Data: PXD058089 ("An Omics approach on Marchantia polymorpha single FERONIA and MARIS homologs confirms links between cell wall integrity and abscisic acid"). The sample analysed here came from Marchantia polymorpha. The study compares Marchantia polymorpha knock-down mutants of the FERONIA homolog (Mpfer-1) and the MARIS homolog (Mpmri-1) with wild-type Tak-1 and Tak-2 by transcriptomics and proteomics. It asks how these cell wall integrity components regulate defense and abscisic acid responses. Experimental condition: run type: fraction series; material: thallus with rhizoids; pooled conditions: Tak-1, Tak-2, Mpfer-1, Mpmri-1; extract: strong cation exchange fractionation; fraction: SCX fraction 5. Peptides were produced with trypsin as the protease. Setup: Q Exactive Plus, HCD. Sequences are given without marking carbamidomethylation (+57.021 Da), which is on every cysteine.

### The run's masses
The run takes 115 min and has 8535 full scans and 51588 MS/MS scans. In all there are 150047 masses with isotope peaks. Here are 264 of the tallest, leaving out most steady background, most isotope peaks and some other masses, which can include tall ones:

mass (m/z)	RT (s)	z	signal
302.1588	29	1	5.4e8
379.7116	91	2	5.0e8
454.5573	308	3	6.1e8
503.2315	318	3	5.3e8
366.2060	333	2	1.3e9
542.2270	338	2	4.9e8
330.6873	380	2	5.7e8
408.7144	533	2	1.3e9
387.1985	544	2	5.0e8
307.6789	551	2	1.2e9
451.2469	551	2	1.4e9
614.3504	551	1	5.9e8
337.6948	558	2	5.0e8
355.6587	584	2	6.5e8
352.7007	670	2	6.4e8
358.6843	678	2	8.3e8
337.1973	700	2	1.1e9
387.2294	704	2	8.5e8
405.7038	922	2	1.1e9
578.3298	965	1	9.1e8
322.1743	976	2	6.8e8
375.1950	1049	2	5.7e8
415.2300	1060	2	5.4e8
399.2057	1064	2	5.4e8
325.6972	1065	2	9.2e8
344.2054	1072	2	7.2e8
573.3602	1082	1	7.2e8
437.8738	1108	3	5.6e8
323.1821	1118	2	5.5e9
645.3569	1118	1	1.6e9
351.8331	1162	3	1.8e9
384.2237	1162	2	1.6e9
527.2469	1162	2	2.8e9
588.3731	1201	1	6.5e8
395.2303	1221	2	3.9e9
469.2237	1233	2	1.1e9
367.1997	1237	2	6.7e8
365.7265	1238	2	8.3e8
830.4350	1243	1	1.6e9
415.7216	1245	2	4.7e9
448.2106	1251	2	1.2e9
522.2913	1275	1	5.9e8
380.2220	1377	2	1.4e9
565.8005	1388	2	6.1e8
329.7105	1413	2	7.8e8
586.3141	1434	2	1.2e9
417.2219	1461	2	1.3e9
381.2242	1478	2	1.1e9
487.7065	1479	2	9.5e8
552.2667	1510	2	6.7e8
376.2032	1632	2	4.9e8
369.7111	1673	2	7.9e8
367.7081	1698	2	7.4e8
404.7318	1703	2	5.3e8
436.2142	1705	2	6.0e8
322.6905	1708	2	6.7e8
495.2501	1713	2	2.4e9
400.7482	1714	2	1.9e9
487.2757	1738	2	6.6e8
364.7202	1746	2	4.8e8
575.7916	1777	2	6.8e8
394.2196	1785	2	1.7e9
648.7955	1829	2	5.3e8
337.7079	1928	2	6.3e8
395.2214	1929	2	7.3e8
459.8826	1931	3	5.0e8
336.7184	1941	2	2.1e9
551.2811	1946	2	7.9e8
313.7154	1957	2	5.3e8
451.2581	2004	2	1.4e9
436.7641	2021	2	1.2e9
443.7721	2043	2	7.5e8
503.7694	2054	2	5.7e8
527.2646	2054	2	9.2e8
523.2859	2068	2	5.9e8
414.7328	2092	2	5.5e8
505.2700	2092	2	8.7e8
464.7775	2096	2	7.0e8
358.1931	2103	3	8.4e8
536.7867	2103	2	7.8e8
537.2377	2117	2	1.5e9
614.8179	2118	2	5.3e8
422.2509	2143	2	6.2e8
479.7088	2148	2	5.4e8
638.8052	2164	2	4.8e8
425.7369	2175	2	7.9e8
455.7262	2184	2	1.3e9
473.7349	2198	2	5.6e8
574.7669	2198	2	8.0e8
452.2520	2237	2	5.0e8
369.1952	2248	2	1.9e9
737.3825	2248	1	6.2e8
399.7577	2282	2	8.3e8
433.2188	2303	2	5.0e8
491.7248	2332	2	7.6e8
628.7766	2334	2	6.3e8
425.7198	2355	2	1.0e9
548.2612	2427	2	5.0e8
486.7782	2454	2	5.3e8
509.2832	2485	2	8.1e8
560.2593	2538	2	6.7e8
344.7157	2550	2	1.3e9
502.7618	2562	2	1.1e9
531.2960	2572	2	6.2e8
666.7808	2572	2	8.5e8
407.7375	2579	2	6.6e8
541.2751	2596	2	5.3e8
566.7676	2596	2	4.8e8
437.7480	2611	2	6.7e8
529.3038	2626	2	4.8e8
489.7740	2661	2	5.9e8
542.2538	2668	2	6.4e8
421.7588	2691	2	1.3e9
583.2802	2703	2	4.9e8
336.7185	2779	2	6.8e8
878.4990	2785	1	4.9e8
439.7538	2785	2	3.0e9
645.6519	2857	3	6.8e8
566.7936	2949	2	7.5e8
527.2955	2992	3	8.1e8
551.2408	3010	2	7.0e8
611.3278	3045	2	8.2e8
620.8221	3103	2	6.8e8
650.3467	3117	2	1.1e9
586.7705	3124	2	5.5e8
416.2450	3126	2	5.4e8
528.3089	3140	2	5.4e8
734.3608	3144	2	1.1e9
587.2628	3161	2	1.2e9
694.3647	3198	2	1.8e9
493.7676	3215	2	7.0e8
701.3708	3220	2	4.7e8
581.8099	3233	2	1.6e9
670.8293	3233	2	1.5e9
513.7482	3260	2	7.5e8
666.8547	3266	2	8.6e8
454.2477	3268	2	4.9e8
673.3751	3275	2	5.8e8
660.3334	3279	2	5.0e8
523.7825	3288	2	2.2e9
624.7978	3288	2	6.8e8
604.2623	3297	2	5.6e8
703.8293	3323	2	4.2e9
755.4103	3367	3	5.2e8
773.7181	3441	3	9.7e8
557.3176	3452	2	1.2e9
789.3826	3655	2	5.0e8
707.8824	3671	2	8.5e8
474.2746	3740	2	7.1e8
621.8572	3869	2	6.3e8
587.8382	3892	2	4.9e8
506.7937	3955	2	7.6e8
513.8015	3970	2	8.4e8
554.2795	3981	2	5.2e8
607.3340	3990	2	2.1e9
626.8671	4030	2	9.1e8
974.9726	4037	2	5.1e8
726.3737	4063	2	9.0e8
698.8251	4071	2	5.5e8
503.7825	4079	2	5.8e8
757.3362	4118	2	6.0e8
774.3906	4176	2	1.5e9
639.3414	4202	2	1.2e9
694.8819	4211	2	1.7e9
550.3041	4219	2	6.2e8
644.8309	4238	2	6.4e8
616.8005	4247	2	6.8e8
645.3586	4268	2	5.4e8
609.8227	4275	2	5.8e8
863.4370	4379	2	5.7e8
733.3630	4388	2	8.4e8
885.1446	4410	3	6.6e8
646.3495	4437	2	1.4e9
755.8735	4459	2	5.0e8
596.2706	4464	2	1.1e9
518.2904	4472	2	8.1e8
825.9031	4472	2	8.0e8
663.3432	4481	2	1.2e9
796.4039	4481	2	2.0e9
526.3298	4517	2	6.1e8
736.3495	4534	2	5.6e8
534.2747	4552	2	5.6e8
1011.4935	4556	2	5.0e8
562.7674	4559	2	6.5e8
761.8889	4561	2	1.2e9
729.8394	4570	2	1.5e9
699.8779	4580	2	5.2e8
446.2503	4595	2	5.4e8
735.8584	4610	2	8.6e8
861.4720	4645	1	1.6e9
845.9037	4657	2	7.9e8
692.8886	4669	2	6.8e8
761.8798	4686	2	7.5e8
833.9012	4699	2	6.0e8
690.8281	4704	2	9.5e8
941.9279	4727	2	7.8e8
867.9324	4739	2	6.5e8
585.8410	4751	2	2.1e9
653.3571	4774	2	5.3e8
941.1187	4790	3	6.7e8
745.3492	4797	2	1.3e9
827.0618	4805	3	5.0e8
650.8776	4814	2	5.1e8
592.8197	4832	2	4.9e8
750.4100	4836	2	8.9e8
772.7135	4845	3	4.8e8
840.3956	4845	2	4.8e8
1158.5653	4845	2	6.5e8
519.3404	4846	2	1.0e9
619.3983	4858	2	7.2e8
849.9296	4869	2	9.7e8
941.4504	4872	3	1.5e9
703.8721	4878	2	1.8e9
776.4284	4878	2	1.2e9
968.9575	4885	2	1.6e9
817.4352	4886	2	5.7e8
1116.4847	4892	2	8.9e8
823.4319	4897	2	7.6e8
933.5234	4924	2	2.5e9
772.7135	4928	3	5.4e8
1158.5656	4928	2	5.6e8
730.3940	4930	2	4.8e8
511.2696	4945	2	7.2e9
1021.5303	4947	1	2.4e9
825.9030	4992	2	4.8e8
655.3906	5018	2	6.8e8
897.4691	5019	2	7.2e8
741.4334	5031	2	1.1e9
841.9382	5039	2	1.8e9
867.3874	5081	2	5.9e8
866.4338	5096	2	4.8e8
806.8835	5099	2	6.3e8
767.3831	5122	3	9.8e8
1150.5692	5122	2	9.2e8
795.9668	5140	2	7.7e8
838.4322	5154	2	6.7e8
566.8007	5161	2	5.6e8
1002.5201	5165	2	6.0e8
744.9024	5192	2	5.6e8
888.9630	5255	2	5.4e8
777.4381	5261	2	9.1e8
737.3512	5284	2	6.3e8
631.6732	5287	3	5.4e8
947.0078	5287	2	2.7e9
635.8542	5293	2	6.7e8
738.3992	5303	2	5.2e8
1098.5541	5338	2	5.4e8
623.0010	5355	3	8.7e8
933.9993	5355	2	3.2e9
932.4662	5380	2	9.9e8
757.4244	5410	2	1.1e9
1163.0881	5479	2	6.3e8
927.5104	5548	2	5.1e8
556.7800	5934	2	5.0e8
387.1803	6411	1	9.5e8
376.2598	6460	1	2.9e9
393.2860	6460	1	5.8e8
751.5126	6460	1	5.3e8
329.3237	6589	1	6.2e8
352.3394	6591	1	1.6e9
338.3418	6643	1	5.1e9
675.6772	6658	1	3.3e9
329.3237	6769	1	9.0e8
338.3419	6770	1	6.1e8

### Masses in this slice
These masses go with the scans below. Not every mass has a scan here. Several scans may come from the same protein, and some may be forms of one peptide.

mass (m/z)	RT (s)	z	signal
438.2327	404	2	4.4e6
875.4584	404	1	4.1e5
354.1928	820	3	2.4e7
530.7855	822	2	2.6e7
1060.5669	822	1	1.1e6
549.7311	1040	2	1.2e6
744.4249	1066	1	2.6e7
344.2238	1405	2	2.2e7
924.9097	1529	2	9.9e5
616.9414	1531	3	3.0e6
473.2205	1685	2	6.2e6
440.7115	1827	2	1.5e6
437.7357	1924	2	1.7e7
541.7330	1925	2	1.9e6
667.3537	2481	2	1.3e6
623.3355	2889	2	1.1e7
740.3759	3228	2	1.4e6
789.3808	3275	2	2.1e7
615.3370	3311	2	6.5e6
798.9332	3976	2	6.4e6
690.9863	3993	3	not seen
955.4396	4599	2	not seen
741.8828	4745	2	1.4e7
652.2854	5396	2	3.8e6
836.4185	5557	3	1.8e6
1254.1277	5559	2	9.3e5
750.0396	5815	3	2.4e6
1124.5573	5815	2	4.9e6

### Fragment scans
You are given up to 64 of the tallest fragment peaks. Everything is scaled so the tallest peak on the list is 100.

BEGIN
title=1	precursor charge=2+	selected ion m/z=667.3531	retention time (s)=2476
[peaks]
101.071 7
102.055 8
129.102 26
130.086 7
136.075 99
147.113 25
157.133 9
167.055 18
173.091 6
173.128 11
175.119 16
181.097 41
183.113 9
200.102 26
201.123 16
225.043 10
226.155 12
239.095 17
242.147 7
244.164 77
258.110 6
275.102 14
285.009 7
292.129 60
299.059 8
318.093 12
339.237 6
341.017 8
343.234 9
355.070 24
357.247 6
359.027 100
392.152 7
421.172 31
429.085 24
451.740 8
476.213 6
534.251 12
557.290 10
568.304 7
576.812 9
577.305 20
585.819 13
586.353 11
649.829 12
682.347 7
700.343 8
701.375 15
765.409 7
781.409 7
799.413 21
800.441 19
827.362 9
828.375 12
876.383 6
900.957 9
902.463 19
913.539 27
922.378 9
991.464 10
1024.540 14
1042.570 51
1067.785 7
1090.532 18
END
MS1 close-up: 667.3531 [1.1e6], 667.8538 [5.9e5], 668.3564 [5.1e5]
Ions assigned: 147.113 y1 +K | 244.164 y2 +P | 343.234 y3 +V | 586.353 y5 +KD | 701.375 y6 +D | 800.441 y7 +V | 913.539 y8 +L | 1042.570 y9 +E | 585.819 y10++ +Q | 292.129 b2 +YQ | 421.172 b3 +E | 534.251 b4 +L | 991.464 b8 | 1090.532 b9 +V | 129.102 y1-H2O | 130.086 y1-NH3 | 226.155 y2-H2O | 576.812 y10-H2O++ | 577.305 y10-NH3++ | 275.102 b2-NH3 | 101.071 immonium Q | 102.055 immonium E | 136.075 immonium Y
Putative peptide: YQELVDKDVPK, 0.99

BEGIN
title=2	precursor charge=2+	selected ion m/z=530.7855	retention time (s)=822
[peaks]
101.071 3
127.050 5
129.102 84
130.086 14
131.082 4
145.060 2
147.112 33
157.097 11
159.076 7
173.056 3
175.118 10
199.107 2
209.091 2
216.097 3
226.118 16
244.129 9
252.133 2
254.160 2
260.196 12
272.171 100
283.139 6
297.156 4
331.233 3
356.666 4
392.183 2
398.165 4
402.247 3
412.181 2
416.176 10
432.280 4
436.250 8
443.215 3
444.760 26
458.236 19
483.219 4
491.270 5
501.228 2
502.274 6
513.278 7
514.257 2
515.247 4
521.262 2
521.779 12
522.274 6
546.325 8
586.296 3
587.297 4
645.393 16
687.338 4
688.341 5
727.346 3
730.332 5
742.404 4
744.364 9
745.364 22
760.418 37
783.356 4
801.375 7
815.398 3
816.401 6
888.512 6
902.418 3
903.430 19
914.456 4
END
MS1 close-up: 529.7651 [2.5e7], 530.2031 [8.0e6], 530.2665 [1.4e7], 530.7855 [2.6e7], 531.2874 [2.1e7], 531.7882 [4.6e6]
Ions assigned: 147.112 y1 +K | 260.196 y2 +I | 331.233 y3 +A | 432.280 y4 +T | 546.325 y5 +N | 645.393 y6 +V | 760.418 y7 +D | 888.512 y8 +K | 444.760 y8++ | 502.274 y9++ +D | 173.056 b2 +GD | 416.176 b4 +KD | 515.247 b5 +V | 730.332 b7 +NT | 801.375 b8 +A | 914.456 b9 +I | 129.102 y1-H2O | 130.086 y1-NH3 | 742.404 y7-H2O | 436.250 y8-NH3++ | 283.139 b3-H2O | 398.165 b4-H2O | 356.666 b7-H2O++ | 783.356 b8-H2O | 392.183 b8-H2O++ | 145.060 a2 | 521.779 parent-H2O++ | 522.274 parent-NH3++
Putative peptide: GDKDVNTAIK, 0.99

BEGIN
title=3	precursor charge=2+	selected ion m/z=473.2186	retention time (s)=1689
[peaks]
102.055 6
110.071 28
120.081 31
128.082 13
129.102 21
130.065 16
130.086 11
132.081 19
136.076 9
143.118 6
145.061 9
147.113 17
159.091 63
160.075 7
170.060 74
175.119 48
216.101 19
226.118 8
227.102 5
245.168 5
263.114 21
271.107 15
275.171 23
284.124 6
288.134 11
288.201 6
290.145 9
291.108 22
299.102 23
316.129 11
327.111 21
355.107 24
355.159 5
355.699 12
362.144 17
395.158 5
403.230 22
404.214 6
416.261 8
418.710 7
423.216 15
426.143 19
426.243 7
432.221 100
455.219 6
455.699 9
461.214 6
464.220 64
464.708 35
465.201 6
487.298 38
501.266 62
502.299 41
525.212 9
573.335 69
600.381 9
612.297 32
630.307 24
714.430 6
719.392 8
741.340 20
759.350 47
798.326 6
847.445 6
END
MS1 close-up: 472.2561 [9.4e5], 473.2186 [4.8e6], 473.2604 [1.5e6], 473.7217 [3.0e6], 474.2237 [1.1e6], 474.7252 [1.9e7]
Ions assigned: 147.113 y1 +K | 275.171 y3 +GA | 404.214 y4 +E | 501.266 y5 +P | 630.307 y6 +E | 759.350 y7 +E | 316.129 b2 +WE | 129.102 y1-H2O | 130.086 y1-NH3 | 612.297 y6-H2O | 741.340 y7-H2O | 288.134 a2 | 464.708 parent-NH3++ | 284.124 internal PEG | 355.159 internal PEGA | 102.055 immonium E | 159.091 immonium W
Putative peptide: WEEPEGAK, 0.99
Likely co-fragmented peptide: SGSNIAQIR [z=2] - 145.061 b2 | 175.119 y1 | 288.201 y2 | 416.261 y3 | 487.298 y4 | 600.381 y5 | 714.430 y6

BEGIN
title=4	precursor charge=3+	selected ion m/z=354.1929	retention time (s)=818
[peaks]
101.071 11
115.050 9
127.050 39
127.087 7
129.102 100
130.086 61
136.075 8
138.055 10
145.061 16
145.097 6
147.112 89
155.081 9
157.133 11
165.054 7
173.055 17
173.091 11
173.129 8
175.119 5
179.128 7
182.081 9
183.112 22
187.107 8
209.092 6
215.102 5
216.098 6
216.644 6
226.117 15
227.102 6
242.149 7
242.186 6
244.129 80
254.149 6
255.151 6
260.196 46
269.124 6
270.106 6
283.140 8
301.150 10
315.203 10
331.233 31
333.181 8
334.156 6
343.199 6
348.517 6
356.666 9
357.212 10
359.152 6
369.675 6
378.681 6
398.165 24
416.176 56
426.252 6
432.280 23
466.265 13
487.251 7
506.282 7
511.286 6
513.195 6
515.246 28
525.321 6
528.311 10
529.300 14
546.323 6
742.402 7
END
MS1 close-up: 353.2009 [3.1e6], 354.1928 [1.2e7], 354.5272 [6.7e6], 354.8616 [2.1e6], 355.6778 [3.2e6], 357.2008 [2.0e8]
Same neutral mass as scan 2, at another charge and at about the same time. The peaks in common include that scan's b2, b4, b5, y1, y2, y3, y4 and y5.
Ions assigned: 147.112 y1 +K | 260.196 y2 +I | 331.233 y3 +A | 432.280 y4 +T | 216.644 y4++ | 546.323 y5 +N | 173.055 b2 +GD | 301.150 b3 +K | 416.176 b4 +D | 515.246 b5 +V | 129.102 y1-H2O | 130.086 y1-NH3 | 242.186 y2-H2O | 528.311 y5-H2O | 529.300 y5-NH3 | 742.402 y7-H2O | 283.140 b3-H2O | 398.165 b4-H2O | 356.666 b7-H2O++ | 145.061 a2 | 487.251 a5 | 348.517 parent-NH3+++ | 145.097 internal TA-CO | 155.081 internal TA-H2O | 173.091 internal TA | 187.107 internal DV-CO | 215.102 internal DV | 216.098 internal NT | 244.129 internal DK | 343.199 internal KDV
Putative peptide: GDKDVNTAIK, 0.99

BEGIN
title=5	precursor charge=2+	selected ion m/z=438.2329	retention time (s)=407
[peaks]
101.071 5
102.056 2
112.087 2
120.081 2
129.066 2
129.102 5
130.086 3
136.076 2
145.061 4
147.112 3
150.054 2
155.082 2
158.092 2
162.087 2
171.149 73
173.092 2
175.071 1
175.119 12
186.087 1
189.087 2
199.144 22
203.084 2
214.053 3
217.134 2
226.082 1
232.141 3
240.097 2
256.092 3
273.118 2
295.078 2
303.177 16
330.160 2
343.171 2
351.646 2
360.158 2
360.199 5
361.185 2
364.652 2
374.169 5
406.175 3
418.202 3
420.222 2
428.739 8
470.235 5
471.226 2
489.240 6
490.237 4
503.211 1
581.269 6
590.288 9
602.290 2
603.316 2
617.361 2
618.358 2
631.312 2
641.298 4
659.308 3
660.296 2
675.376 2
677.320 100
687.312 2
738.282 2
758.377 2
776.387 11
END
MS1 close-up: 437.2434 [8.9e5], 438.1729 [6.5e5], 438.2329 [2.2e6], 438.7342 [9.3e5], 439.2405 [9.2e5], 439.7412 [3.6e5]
Ions assigned: 175.119 y1 +R | 360.199 y3 +NA | 489.240 y4 +E | 590.288 y5 +T | 677.320 y6 +S | 776.387 y7 +V | 199.144 b2 +VV | 158.092 y1-NH3 | 343.171 y3-NH3 | 471.226 y4-H2O | 659.308 y6-H2O | 660.296 y6-NH3 | 330.160 y6-H2O++ | 758.377 y7-H2O | 171.149 a2 | 186.087 internal NA | 189.087 internal ST | 102.056 immonium E | 112.087 immonium R-NH3
Putative peptide: VVSTENAR, 0.99

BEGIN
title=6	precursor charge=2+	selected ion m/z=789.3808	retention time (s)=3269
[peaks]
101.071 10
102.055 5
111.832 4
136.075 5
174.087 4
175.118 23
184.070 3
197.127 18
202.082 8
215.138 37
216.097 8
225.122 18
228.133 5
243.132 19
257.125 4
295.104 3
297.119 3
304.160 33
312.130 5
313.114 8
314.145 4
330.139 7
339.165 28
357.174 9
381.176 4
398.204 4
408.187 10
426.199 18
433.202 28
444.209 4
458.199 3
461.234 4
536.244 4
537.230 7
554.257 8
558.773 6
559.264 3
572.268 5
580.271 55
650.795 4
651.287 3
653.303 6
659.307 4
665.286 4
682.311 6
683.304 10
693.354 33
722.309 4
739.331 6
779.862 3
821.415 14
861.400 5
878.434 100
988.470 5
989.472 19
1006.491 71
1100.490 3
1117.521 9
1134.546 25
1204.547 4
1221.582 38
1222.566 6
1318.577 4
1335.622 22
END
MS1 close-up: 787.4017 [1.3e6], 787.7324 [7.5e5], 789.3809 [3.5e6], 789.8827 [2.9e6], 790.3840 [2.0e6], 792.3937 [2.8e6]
Ions assigned: 175.118 y1 +R | 304.160 y2 +E | 433.202 y3 +E | 580.271 y4 +F | 693.354 y5 +I | 821.415 y6 +Q | 878.434 y7 +G | 1006.491 y8 +Q | 1134.546 y9 +Q | 1221.582 y10 +S | 1335.622 y11 +N | 243.132 b2 +EL | 357.174 b3 +N | 444.209 b4 +S | 572.268 b5 +Q | 861.400 y7-NH3 | 989.472 y8-NH3 | 1117.521 y9-NH3 | 558.773 y9-H2O++ | 559.264 y9-NH3++ | 1204.547 y10-NH3 | 659.307 y11-H2O++ | 225.122 b2-H2O | 339.165 b3-H2O | 426.199 b4-H2O | 554.257 b5-H2O | 682.311 b6-H2O | 683.304 b6-NH3 | 739.331 b7-H2O | 102.055 a1 | 215.138 a2 | 174.087 internal NS-CO | 184.070 internal NS-H2O | 202.082 internal NS | 216.097 internal SQ | 228.133 internal LN | 257.125 internal QQ | 312.130 internal NSQ-H2O | 314.145 internal QQG | 330.139 internal NSQ | 458.199 internal NSQQ | 101.071 immonium Q
Putative peptide: ELNSQQGQIFEER, 0.99

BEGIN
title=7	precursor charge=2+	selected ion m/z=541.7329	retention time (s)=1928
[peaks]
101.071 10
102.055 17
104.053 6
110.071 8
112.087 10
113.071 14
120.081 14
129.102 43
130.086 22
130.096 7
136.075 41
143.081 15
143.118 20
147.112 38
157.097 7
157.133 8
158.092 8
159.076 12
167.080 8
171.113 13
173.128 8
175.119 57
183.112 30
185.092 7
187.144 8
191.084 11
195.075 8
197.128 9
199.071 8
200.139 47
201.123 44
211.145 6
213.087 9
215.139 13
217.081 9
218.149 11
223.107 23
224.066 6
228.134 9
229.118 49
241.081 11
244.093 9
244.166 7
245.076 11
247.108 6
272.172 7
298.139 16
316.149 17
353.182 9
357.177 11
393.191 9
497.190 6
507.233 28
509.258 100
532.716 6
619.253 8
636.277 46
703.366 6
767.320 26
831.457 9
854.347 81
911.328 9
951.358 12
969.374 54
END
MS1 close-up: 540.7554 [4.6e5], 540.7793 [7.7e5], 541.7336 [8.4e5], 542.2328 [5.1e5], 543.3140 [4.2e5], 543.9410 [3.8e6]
Ions assigned: 175.119 y1 +R | 393.191 y3 +SM | 507.233 y4 +N | 636.277 y5 +E | 767.320 y6 +M | 854.347 y7 +S | 969.374 y8 +D | 229.118 b2 +LD | 316.149 b3 +S | 158.092 y1-NH3 | 619.253 y5-NH3 | 951.358 y8-H2O | 298.139 b3-H2O | 201.123 a2 | 102.055 immonium E | 104.053 immonium M | 112.087 immonium R-NH3
Putative peptide: LDSMENSMR, 0.99

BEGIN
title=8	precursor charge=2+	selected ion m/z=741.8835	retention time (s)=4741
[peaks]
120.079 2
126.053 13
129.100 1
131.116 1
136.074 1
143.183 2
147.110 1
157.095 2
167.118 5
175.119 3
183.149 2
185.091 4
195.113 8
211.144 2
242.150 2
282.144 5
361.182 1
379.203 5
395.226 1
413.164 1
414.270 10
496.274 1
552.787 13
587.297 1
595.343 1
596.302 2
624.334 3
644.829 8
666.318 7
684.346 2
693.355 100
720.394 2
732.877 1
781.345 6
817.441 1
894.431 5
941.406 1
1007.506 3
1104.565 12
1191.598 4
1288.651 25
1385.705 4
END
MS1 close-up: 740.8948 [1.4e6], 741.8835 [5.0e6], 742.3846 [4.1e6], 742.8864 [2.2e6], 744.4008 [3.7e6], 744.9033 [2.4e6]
Ions assigned: nothing assigned
Putative peptide: unassigned

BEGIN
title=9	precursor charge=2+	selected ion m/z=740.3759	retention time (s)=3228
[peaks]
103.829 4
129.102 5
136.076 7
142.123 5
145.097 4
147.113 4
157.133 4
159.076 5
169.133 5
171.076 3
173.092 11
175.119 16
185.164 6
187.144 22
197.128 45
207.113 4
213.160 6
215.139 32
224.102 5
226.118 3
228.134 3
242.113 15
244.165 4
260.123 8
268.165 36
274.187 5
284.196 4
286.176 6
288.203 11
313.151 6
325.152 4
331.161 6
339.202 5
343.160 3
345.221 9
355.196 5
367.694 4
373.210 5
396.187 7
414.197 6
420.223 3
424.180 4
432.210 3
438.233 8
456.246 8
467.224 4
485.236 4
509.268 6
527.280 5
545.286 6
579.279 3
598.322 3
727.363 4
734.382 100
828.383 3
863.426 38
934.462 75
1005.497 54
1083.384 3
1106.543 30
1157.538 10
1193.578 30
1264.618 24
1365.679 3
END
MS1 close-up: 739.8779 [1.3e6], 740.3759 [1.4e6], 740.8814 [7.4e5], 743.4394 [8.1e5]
Ions assigned: 175.119 y1 +R | 274.187 y2 +V | 345.221 y3 +A | 734.382 y6 +PYE | 863.426 y7 +E | 432.210 y7++ | 934.462 y8 +A | 1106.543 y10 +TA | 1193.578 y11 +S | 1264.618 y12 +A | 1365.679 y13 +T | 215.139 b2 +LT | 286.176 b3 +A | 373.210 b4 +S | 545.286 b6 +TA | 1005.497 b10 | 197.128 b2-H2O | 268.165 b3-H2O | 355.196 b4-H2O | 456.246 b5-H2O | 527.280 b6-H2O | 598.322 b7-H2O | 727.363 b8-H2O | 187.144 a2 | 145.097 internal TA-CO | 159.076 internal AS | 173.092 internal TA | 242.113 internal TAS-H2O | 260.123 internal TAS | 331.161 internal ASTA | 136.076 immonium Y
Putative peptide: LTASTAAEPYEAVR isolated at M+1, 0.99

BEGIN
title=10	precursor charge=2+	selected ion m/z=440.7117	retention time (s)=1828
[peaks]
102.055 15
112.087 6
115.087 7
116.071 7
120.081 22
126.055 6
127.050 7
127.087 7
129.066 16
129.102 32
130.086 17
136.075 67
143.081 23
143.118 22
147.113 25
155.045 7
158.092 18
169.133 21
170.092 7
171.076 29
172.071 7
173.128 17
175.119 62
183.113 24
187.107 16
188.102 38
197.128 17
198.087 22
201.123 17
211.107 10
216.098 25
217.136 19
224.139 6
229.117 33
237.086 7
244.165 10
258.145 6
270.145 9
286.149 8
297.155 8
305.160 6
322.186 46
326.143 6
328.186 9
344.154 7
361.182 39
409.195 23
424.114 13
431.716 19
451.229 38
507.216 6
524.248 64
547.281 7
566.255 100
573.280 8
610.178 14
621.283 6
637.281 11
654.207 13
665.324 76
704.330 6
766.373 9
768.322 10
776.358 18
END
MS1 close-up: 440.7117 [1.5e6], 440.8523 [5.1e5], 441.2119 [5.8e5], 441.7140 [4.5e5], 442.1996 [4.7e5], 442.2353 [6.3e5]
Ions assigned: 175.119 y1 +R | 322.186 y2 +F | 451.229 y3 +E | 566.255 y4 +D | 665.324 y5 +V | 766.373 y6 +T | 216.098 b2 +NT | 158.092 y1-NH3 | 305.160 y2-NH3 | 198.087 b2-H2O | 297.155 b3-H2O | 188.102 a2 | 102.055 immonium E | 112.087 immonium R-NH3 | 120.081 immonium F
Putative peptide: NTVDEFR, 0.99

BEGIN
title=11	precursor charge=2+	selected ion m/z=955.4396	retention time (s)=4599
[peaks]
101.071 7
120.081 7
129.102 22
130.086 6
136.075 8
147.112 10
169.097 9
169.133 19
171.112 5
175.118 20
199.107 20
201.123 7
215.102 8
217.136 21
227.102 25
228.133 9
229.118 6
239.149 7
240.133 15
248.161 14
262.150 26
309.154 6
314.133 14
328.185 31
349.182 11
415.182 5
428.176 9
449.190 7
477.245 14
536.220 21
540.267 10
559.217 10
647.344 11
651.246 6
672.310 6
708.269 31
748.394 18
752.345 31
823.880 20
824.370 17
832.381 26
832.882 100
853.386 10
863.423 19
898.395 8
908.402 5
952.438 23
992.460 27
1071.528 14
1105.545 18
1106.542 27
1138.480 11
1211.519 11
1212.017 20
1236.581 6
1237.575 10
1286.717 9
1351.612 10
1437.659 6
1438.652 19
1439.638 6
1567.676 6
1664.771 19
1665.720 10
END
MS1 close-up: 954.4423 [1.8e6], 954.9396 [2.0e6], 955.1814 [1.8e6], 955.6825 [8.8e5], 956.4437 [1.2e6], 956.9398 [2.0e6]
Ions assigned: 175.118 y1 +R | 262.150 y2 +S | 349.182 y3 +S | 477.245 y4 +Q | 647.344 y6 +GI | 748.394 y7 +T | 863.423 y8 +D | 992.460 y9 +E | 1105.545 y10 +L | 1236.581 y11 +M | 1351.612 y12 +N(+0.98) | 1438.652 y13 +S | 1567.676 y14 +E | 832.882 y15++ +P | 898.395 y16++ +M | 824.370 y15-NH3++ | 217.136 a2 | 171.112 internal GI | 199.107 internal PE-CO | 227.102 internal PE | 314.133 internal PES | 101.071 immonium Q | 1106.542 y10 iso1 | 1237.575 y11 iso1
Putative peptide: LMPESN(+0.98)MLEDTGIQSSR isolated at M+1, 0.90

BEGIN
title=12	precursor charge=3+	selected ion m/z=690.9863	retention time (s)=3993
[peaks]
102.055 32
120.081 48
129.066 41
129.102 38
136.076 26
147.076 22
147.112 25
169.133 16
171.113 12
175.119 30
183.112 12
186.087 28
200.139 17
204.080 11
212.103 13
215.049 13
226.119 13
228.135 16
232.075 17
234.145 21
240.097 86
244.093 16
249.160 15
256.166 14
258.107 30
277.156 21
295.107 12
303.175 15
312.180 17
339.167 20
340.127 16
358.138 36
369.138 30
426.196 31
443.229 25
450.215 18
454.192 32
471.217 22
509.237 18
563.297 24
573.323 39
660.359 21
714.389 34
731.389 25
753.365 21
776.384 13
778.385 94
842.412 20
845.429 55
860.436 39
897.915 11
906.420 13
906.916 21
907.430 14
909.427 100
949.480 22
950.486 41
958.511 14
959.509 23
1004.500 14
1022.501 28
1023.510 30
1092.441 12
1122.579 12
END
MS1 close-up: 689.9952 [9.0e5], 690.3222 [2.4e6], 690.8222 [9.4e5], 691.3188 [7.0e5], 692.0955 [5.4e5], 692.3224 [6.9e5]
Ions assigned: 147.112 y1 +K | 234.145 y2 +S | 573.323 y5 +PLE | 660.359 y6 +S | 731.389 y7 +A | 860.436 y8 +E | 959.509 y9 +V | 776.384 y14++ | 906.420 y16++ +EM | 258.107 b2 +EQ | 129.102 y1-H2O | 842.412 y8-H2O | 897.915 y16-NH3++ | 240.097 b2-H2O | 369.138 b3-H2O | 1092.441 b9-H2O | 102.055 a1 | 120.081 immonium F | 906.916 y16++ iso1
Putative peptide: EQEMDSDKFVEASPLESK isolated at M+2, 0.99

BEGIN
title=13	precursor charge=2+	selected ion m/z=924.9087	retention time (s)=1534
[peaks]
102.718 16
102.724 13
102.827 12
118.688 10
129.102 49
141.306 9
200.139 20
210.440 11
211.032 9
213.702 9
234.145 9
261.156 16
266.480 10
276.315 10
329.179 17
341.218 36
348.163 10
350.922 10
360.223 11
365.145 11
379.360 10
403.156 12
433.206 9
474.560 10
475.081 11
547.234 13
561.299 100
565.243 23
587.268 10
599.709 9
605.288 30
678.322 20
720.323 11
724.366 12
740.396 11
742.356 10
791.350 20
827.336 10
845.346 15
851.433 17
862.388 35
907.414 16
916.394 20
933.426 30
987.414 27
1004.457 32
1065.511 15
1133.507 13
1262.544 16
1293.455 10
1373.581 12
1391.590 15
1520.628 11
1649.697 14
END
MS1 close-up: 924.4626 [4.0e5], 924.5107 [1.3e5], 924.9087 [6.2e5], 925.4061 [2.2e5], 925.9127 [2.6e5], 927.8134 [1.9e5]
Ions assigned: 234.145 y2 +SK | 605.288 y6 | 720.323 y7 +D | 791.350 y8 +A | 862.388 y9 +A | 933.426 y10 +A | 1004.457 y11 +A | 1133.507 y12 +E | 1262.544 y13 +E | 1391.590 y14 +E | 1520.628 y15 +E | 1649.697 y16 +E | 200.139 b2 +AK | 329.179 b3 +E | 587.268 b5 +EE | 845.346 b7 +EE | 916.394 b8 +A | 987.414 b9 +A | 129.102 y1-H2O | 1373.581 y14-H2O | 827.336 b7-H2O
Putative peptide: AKEEEEEAAAADAGNESK, 0.99

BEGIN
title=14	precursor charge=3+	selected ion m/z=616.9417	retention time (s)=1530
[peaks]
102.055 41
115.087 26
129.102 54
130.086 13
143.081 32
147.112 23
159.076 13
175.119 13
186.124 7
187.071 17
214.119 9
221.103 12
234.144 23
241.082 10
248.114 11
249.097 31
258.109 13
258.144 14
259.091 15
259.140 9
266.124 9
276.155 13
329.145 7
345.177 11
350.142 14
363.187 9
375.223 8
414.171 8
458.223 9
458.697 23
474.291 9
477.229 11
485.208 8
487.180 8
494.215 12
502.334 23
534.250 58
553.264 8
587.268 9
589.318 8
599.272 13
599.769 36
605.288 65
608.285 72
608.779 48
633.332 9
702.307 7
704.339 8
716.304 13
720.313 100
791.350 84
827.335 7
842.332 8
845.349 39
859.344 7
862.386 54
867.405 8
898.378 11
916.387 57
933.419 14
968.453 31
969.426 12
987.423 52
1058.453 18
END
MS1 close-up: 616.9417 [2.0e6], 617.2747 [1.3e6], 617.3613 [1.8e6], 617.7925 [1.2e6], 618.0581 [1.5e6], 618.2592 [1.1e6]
Same neutral mass as scan 13, at another charge and at about the same time. The peaks in common include scan 13's b8, b9, y2, y6, y7, y8, y9 and y10.
Ions assigned: 147.112 y1 +K | 234.144 y2 +S | 363.187 y3 +E | 477.229 y4 +N | 534.250 y5 +G | 605.288 y6 +A | 720.313 y7 +D | 791.350 y8 +A | 862.386 y9 +A | 933.419 y10 +A | 458.223 b4 | 587.268 b5 +E | 716.304 b6 +E | 845.349 b7 +E | 916.387 b8 +A | 458.697 b8++ | 987.423 b9 +A | 494.215 b9++ | 1058.453 b10 +A | 129.102 y1-H2O | 130.086 y1-NH3 | 345.177 y3-H2O | 702.307 y7-H2O | 221.103 b4-NH3++ | 350.142 b6-NH3++ | 827.335 b7-H2O | 414.171 b7-H2O++ | 898.378 b8-H2O | 485.208 b9-H2O++ | 115.087 internal AA-CO | 143.081 internal AA | 159.076 internal AD-CO | 187.071 internal AD | 214.119 internal AAA | 241.082 internal EE-H2O | 258.109 internal AAD | 258.144 internal KE | 259.091 internal EE | 329.145 internal AAAD | 102.055 immonium E
Putative peptide: AKEEEEEAAAADAGNESK, 0.99

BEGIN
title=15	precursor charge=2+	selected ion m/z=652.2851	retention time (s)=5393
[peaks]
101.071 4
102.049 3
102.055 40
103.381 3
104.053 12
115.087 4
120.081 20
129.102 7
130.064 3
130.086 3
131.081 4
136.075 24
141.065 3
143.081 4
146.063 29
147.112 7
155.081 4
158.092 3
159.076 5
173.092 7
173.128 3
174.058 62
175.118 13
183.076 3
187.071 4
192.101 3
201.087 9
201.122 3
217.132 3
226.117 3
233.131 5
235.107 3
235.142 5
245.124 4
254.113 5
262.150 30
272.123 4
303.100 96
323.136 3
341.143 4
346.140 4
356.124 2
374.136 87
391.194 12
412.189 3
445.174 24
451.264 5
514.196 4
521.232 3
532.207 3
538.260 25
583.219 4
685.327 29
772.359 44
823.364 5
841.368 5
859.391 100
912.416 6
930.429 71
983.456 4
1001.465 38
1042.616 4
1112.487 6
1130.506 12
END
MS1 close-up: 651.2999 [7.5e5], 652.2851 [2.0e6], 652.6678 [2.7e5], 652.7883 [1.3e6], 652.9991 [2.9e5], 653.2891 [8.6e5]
Ions assigned: 175.118 y1 +R | 262.150 y2 +S | 391.194 y3 +E | 538.260 y4 +F | 685.327 y5 +F | 772.359 y6 +S | 859.391 y7 +S | 930.429 y8 +A | 1001.465 y9 +A | 1130.506 y10 +E | 174.058 b1 +(+42.01)-M | 303.100 b2 +E | 374.136 b3 +A | 445.174 b4 +A | 532.207 b5 +S | 158.092 y1-NH3 | 245.124 y2-NH3 | 521.232 y4-NH3 | 912.416 y8-H2O | 983.456 y9-H2O | 1112.487 y10-H2O | 356.124 b3-H2O | 514.196 b5-H2O | 146.063 a1 | 346.140 a3 | 115.087 internal AA-CO | 131.081 internal AS-CO | 141.065 internal AS-H2O | 143.081 internal AA | 159.076 internal AS | 173.092 internal EA-CO | 183.076 internal EA-H2O | 201.087 internal EA | 235.107 internal SF | 254.113 internal EAA-H2O | 272.123 internal EAA | 102.055 immonium E | 104.053 immonium M | 120.081 immonium F
Putative peptide: (+42.01)-MEAASSFFESR, 0.99

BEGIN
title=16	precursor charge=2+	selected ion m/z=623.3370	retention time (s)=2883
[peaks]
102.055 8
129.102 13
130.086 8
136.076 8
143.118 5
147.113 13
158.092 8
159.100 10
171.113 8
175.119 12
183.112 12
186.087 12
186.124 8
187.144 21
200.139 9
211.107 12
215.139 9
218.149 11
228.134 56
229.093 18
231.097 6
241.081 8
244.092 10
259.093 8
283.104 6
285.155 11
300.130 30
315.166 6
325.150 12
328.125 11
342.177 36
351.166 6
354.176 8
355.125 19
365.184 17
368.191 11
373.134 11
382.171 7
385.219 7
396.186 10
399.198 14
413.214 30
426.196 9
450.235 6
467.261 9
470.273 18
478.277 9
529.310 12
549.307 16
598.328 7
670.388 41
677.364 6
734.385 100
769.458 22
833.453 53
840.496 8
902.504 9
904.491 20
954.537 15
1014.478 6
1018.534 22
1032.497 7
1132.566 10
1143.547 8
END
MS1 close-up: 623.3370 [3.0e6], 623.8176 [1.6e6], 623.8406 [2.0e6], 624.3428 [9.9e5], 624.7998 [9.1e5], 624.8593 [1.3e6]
Ions assigned: 147.113 y1 +K | 218.149 y2 +A | 365.184 y3 +M(+15.99) | 549.307 y5 +AL | 677.364 y6 +Q | 734.385 y7 +G | 833.453 y8 +V | 904.491 y9 +A | 1018.534 y10 +N | 1132.566 y11 +N | 228.134 b2 +IN | 342.177 b3 +N | 413.214 b4 +A | 129.102 y1-H2O | 130.086 y1-NH3 | 670.388 y7-CH4SO | 769.458 y8-CH4SO | 840.496 y9-CH4SO | 954.537 y10-CH4SO | 211.107 b2-NH3 | 325.150 b3-NH3 | 396.186 b4-NH3 | 200.139 a2 | 385.219 a4 | 143.118 internal AV-CO | 158.092 internal NA-CO | 171.113 internal AV | 186.087 internal NA | 229.093 internal NN | 285.155 internal NAV | 300.130 internal NNA | 399.198 internal NNAV
Putative peptide: INNAVGQALM(+15.99)AK, 0.99

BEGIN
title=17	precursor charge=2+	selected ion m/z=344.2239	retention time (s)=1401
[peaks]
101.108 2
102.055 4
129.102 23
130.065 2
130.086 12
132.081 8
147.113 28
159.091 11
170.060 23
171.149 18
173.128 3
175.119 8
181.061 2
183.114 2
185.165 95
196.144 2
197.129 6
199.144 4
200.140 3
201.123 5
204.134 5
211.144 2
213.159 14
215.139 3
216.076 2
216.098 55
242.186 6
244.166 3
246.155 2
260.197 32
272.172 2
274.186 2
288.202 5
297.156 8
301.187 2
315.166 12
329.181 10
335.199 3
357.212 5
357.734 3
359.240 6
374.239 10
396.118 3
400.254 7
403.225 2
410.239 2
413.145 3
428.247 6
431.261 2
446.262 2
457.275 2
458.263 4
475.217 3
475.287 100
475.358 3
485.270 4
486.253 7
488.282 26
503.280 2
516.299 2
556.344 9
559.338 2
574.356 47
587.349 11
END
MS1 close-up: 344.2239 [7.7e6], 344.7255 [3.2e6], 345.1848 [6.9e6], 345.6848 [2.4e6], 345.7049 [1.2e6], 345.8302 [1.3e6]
Ions assigned: 147.113 y1 +K | 260.197 y2 +L | 475.287 y5 +GSA | 213.159 b2 +VI | 357.212 b4 +GS | 428.247 b5 +A | 129.102 y1-H2O | 130.086 y1-NH3 | 400.254 y4-H2O | 201.123 y4-NH3++ | 457.275 y5-H2O | 458.263 y5-NH3 | 410.239 b5-H2O | 185.165 a2 | 242.186 a3 | 216.098 internal GSA | 329.181 internal IGSA | 101.108 immonium K
Putative peptide: VIGSALK, 0.30 / IVGSALK, 0.05
Two adjacent residues could be the other way round.

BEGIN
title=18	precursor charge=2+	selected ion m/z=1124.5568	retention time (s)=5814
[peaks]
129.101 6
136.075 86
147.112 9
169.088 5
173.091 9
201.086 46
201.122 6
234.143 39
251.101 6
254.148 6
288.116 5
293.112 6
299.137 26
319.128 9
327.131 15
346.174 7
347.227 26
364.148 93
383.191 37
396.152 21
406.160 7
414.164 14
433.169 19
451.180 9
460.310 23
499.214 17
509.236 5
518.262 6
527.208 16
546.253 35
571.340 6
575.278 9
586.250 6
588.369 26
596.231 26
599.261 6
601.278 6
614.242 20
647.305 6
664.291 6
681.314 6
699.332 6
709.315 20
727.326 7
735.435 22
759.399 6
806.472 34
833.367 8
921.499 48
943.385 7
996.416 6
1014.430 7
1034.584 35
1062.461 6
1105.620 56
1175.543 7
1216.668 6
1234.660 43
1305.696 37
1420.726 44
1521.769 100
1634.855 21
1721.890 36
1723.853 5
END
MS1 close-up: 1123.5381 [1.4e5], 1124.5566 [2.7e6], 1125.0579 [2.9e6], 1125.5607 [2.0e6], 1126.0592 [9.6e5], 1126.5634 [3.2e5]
Ions assigned: 147.112 y1 +K | 234.143 y2 +S | 347.227 y3 +L | 460.310 y4 +L | 588.369 y5 +Q | 735.435 y6 +F | 806.472 y7 +A | 921.499 y8 +D | 1034.584 y9 +L | 1105.620 y10 +A | 1234.660 y11 +E | 1305.696 y12 +A | 1420.726 y13 +D | 1521.769 y14 +T | 1634.855 y15 +I | 1721.890 y16 +S | 201.086 b2 +AE | 364.148 b3 +Y | 527.208 b4 +Y | 614.242 b5 +S | 727.326 b6 +I | 1014.430 b9 +TDA | 129.101 y1-H2O | 571.340 y5-NH3 | 596.231 b5-H2O | 709.315 b6-H2O | 996.416 b9-H2O | 173.091 a2 | 499.214 a4 | 586.250 a5 | 699.332 a6 | 201.122 internal SI | 251.101 internal YS | 288.116 internal TDA | 293.112 internal EY | 299.137 internal YY-CO | 327.131 internal YY | 396.152 internal YYS-H2O | 414.164 internal YYS | 136.075 immonium Y
Putative peptide: AEYYSITDAEALDAFQLLSK, 0.99

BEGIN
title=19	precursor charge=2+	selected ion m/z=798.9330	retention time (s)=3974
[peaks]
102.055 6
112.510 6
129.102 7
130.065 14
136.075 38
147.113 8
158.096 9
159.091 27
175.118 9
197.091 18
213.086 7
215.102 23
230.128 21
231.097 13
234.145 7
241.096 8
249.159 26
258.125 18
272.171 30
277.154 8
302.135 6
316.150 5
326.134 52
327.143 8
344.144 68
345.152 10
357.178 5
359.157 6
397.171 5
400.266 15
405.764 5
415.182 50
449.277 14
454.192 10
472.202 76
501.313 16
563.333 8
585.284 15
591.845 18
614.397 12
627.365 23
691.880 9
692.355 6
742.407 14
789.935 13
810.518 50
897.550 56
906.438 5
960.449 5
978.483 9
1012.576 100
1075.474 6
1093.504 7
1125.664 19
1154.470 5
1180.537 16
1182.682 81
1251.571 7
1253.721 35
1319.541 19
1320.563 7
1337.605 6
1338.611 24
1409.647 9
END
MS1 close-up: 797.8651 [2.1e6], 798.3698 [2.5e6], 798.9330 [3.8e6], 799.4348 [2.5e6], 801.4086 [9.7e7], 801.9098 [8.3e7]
Ions assigned: 175.118 y1 +R | 272.171 y2 +P | 400.266 y3 +K | 501.313 y4 +T | 614.397 y5 +L | 810.518 y7 +PV | 405.764 y7++ | 897.550 y8 +S | 449.277 y8++ | 1012.576 y9 +D | 1125.664 y10 +I | 563.333 y10++ | 1182.682 y11 +G | 591.845 y11++ | 1253.721 y12 +A | 627.365 y12++ | 691.880 y13++ +E | 742.407 y14++ +T | 215.102 b2 +(+42.01)-AT | 344.144 b3 +E | 415.182 b4 +A | 472.202 b5 +G | 585.284 b6 +I | 197.091 b2-H2O | 326.134 b3-H2O | 397.171 b4-H2O | 454.192 b5-H2O | 316.150 a3 | 213.086 internal TE-H2O | 231.097 internal TE | 302.135 internal TEA | 357.178 internal AGID | 359.157 internal TEAG | 102.055 immonium E
Putative peptide: (+42.01)-ATEAGIDSPVLTKPR, 0.99

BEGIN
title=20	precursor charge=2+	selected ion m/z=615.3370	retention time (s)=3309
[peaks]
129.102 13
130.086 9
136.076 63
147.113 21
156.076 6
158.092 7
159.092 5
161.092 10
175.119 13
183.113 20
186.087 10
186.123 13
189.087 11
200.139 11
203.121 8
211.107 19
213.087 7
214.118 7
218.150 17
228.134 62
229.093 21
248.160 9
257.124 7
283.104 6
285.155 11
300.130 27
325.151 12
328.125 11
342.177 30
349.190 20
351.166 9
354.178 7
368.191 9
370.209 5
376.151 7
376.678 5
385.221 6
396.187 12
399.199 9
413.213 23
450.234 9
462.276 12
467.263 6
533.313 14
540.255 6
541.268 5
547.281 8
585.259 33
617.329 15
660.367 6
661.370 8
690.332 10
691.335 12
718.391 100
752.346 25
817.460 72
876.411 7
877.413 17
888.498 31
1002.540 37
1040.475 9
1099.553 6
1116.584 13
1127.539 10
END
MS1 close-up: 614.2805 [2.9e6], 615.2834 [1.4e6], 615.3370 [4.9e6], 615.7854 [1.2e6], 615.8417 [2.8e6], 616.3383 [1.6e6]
Against scan 16, this peptide measures about 16.00 Da lighter. Shared peaks include that scan's b2, b3, b4, y1 and y2. Shifted by that mass: that scan's y3 to 349.190, y5 to 533.313, y6 to 661.370, y7 to 718.391, y8 to 817.460.
Ions assigned: 147.113 y1 +K | 218.150 y2 +A | 349.190 y3 +M | 462.276 y4 +L | 533.313 y5 +A | 661.370 y6 +Q | 718.391 y7 +G | 817.460 y8 +V | 888.498 y9 +A | 1002.540 y10 +N | 1116.584 y11 +N | 228.134 b2 +IN | 342.177 b3 +N | 413.213 b4 +A | 129.102 y1-H2O | 130.086 y1-NH3 | 1099.553 y11-NH3 | 211.107 b2-NH3 | 325.151 b3-NH3 | 396.187 b4-NH3 | 200.139 a2 | 385.221 a4 | 158.092 internal NA-CO | 186.087 internal NA | 229.093 internal NN | 257.124 internal GQA | 285.155 internal NAV | 300.130 internal NNA | 370.209 internal GQAL | 399.199 internal NNAV
Putative peptide: INNAVGQALMAK, 0.99

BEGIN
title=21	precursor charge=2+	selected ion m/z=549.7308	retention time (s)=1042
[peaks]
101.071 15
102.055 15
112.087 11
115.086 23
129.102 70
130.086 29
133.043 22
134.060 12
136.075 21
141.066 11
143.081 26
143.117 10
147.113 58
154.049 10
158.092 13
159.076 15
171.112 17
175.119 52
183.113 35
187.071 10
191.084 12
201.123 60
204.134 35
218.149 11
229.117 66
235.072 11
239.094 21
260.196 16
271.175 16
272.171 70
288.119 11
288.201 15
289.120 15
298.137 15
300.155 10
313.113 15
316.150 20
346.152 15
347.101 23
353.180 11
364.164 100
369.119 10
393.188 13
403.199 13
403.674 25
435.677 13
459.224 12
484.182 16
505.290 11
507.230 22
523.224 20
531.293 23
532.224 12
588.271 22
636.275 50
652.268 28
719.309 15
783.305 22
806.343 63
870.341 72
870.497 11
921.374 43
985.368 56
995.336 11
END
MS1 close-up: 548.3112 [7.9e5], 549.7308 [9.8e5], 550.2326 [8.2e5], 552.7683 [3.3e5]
Against scan 7, this peptide measures about 16.00 Da heavier. Shared peaks include that scan's b2, b3, y1, y3, y4 and y5. Moved by the same mass: scan 7's y6 to 783.305, y7 to 870.341, y8 to 985.368.
Ions assigned: 175.119 y1 +R | 393.188 y3 +SM | 507.230 y4 +N | 636.275 y5 +E | 783.305 y6 +M(+15.99) | 870.341 y7 +S | 435.677 y7++ | 985.368 y8 +D | 229.117 b2 +LD | 316.150 b3 +S | 158.092 y1-NH3 | 719.309 y6-CH4SO | 806.343 y7-CH4SO | 403.674 y7-CH4SO++ | 921.374 y8-CH4SO | 484.182 y8-H2O++ | 298.137 b3-H2O | 201.123 a2 | 102.055 immonium E | 112.087 immonium R-NH3
Putative peptide: LDSM(+15.99)ENSMR, 0.95

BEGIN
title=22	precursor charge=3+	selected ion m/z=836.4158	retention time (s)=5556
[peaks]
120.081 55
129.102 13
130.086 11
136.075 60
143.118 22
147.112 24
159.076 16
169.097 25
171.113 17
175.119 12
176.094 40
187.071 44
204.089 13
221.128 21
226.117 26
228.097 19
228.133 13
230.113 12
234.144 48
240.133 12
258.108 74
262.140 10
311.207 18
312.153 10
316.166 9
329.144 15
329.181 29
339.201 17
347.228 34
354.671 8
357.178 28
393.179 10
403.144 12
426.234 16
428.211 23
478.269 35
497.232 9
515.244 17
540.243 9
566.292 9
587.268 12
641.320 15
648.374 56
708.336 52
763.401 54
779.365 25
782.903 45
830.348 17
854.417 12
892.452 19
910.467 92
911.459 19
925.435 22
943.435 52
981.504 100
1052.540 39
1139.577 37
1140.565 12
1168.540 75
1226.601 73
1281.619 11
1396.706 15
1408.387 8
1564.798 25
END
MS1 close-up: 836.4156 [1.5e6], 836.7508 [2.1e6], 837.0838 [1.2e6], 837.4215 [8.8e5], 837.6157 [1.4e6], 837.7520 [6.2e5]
Ions assigned: 147.112 y1 +K | 234.144 y2 +S | 347.228 y3 +L | 478.269 y4 +M | 648.374 y6 +GL | 763.401 y7 +D | 910.467 y8 +F | 981.504 y9 +A | 1052.540 y10 +A | 1139.577 y11 +S | 1226.601 y12 +S | 1396.706 y14 +GI | 1564.798 y16 +PA | 782.903 y16++ | 187.071 b2 +GE | 258.108 b3 +A | 357.178 b4 +V | 428.211 b5 +A | 515.244 b6 +S | 830.348 b9 +GEE | 943.435 b10 +L | 1168.540 b13 +PAG | 1281.619 b14 +I | 129.102 y1-H2O | 130.086 y1-NH3 | 892.452 y8-H2O | 497.232 b6-H2O | 159.076 a2 | 230.113 a3 | 329.181 a4 | 143.118 internal AV-CO | 169.097 internal PA | 171.113 internal AV | 226.117 internal PAG | 339.201 internal LPAG | 403.144 internal SGEE | 426.234 internal PAGIS | 120.081 immonium F
Putative peptide: GEAVASGEELPAGISSAAFDGLMLSK, 0.99

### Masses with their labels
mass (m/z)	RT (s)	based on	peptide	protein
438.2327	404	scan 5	VVSTENAR	DUF4704 domain-containing protein (A0AAF6BSM7)
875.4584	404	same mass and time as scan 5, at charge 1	VVSTENAR	DUF4704 domain-containing protein (A0AAF6BSM7)
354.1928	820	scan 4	GDKDVNTAIK	Tryptophan synthase (A0A176W176)
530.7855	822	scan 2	GDKDVNTAIK	Tryptophan synthase (A0A176W176)
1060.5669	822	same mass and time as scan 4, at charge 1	GDKDVNTAIK	Tryptophan synthase (A0A176W176)
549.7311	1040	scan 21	LDSM(+15.99)ENSMR	DUF4704 domain-containing protein (A0AAF6BSM7)
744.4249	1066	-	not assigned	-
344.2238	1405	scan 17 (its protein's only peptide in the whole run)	VIGSALK (only a guess)	U2A'/phosphoprotein 32 family A C-terminal domain-containing protein (A0A176VQV7), if the peptide is right (rests on one peptide)
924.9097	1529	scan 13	AKEEEEEAAAADAGNESK	DUF4704 domain-containing protein (A0AAF6BSM7)
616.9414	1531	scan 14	AKEEEEEAAAADAGNESK	DUF4704 domain-containing protein (A0AAF6BSM7)
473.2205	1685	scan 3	WEEPEGAK	Transglutaminase-like domain-containing protein (A0A176W0N9)
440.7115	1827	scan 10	NTVDEFR	polynucleotide adenylyltransferase (A0A176WMA2)
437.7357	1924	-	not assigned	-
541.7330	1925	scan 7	LDSMENSMR	DUF4704 domain-containing protein (A0AAF6BSM7)
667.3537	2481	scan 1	YQELVDKDVPK	Pirin-like protein (A0AAF6BK55)
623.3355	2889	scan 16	INNAVGQALM(+15.99)AK	Tryptophan synthase (A0A176W176)
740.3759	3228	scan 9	LTASTAAEPYEAVR isolated at M+1	DUF4704 domain-containing protein (A0AAF6BSM7)
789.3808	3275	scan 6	ELNSQQGQIFEER	Transglutaminase-like domain-containing protein (A0A176W0N9)
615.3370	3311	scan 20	INNAVGQALMAK	Tryptophan synthase (A0A176W176)
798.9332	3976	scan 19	(+42.01)-ATEAGIDSPVLTKPR	Pirin-like protein (A0AAF6BK55)
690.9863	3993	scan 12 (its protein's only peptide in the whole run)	EQEMDSDKFVEASPLESK isolated at M+2	U2A'/phosphoprotein 32 family A C-terminal domain-containing protein (A0A176VQV7) (rests on one peptide)
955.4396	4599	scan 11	LMPESN(+0.98)MLEDTGIQSSR isolated at M+1	DUF4704 domain-containing protein (A0AAF6BSM7)
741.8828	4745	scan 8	not assigned	-
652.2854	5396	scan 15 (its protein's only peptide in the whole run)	(+42.01)-MEAASSFFESR	Bax inhibitor 1 (A0A176W1F1) (rests on one peptide)
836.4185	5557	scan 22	GEAVASGEELPAGISSAAFDGLMLSK	Transglutaminase-like domain-containing protein (A0A176W0N9)
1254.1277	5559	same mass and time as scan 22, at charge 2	GEAVASGEELPAGISSAAFDGLMLSK	Transglutaminase-like domain-containing protein (A0A176W0N9)
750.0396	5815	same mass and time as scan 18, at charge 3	AEYYSITDAEALDAFQLLSK	Tryptophan synthase (A0A176W176)
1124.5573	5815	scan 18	AEYYSITDAEALDAFQLLSK	Tryptophan synthase (A0A176W176)

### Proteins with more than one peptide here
- Scans 1 and 19: 2 peptides of Pirin-like protein (Mp_5g19670, A0AAF6BK55). These scans cover residues 77-91 and 216-226 of its 375 residues.
- Scans 2, 4, 16, 18 and 20: 3 peptides of Tryptophan synthase (AXG93_1712s1250, A0A176W176). These scans cover residues 176-187, 418-437 and 475-484 of its 488 residues.
- Scans 3, 6 and 22: 3 peptides of Transglutaminase-like domain-containing protein (AXG93_4542s1400, A0A176W0N9). These scans cover residues 635-668 and 717-729 of its 776 residues.
- Scans 5, 7, 9, 11, 13, 14 and 21: 5 peptides of DUF4704 domain-containing protein (Mp_6g16270, A0AAF6BSM7). These scans cover residues 18-35, 1711-1724, 2219-2227, 2280-2296 and 2929-2936 of its 3271 residues.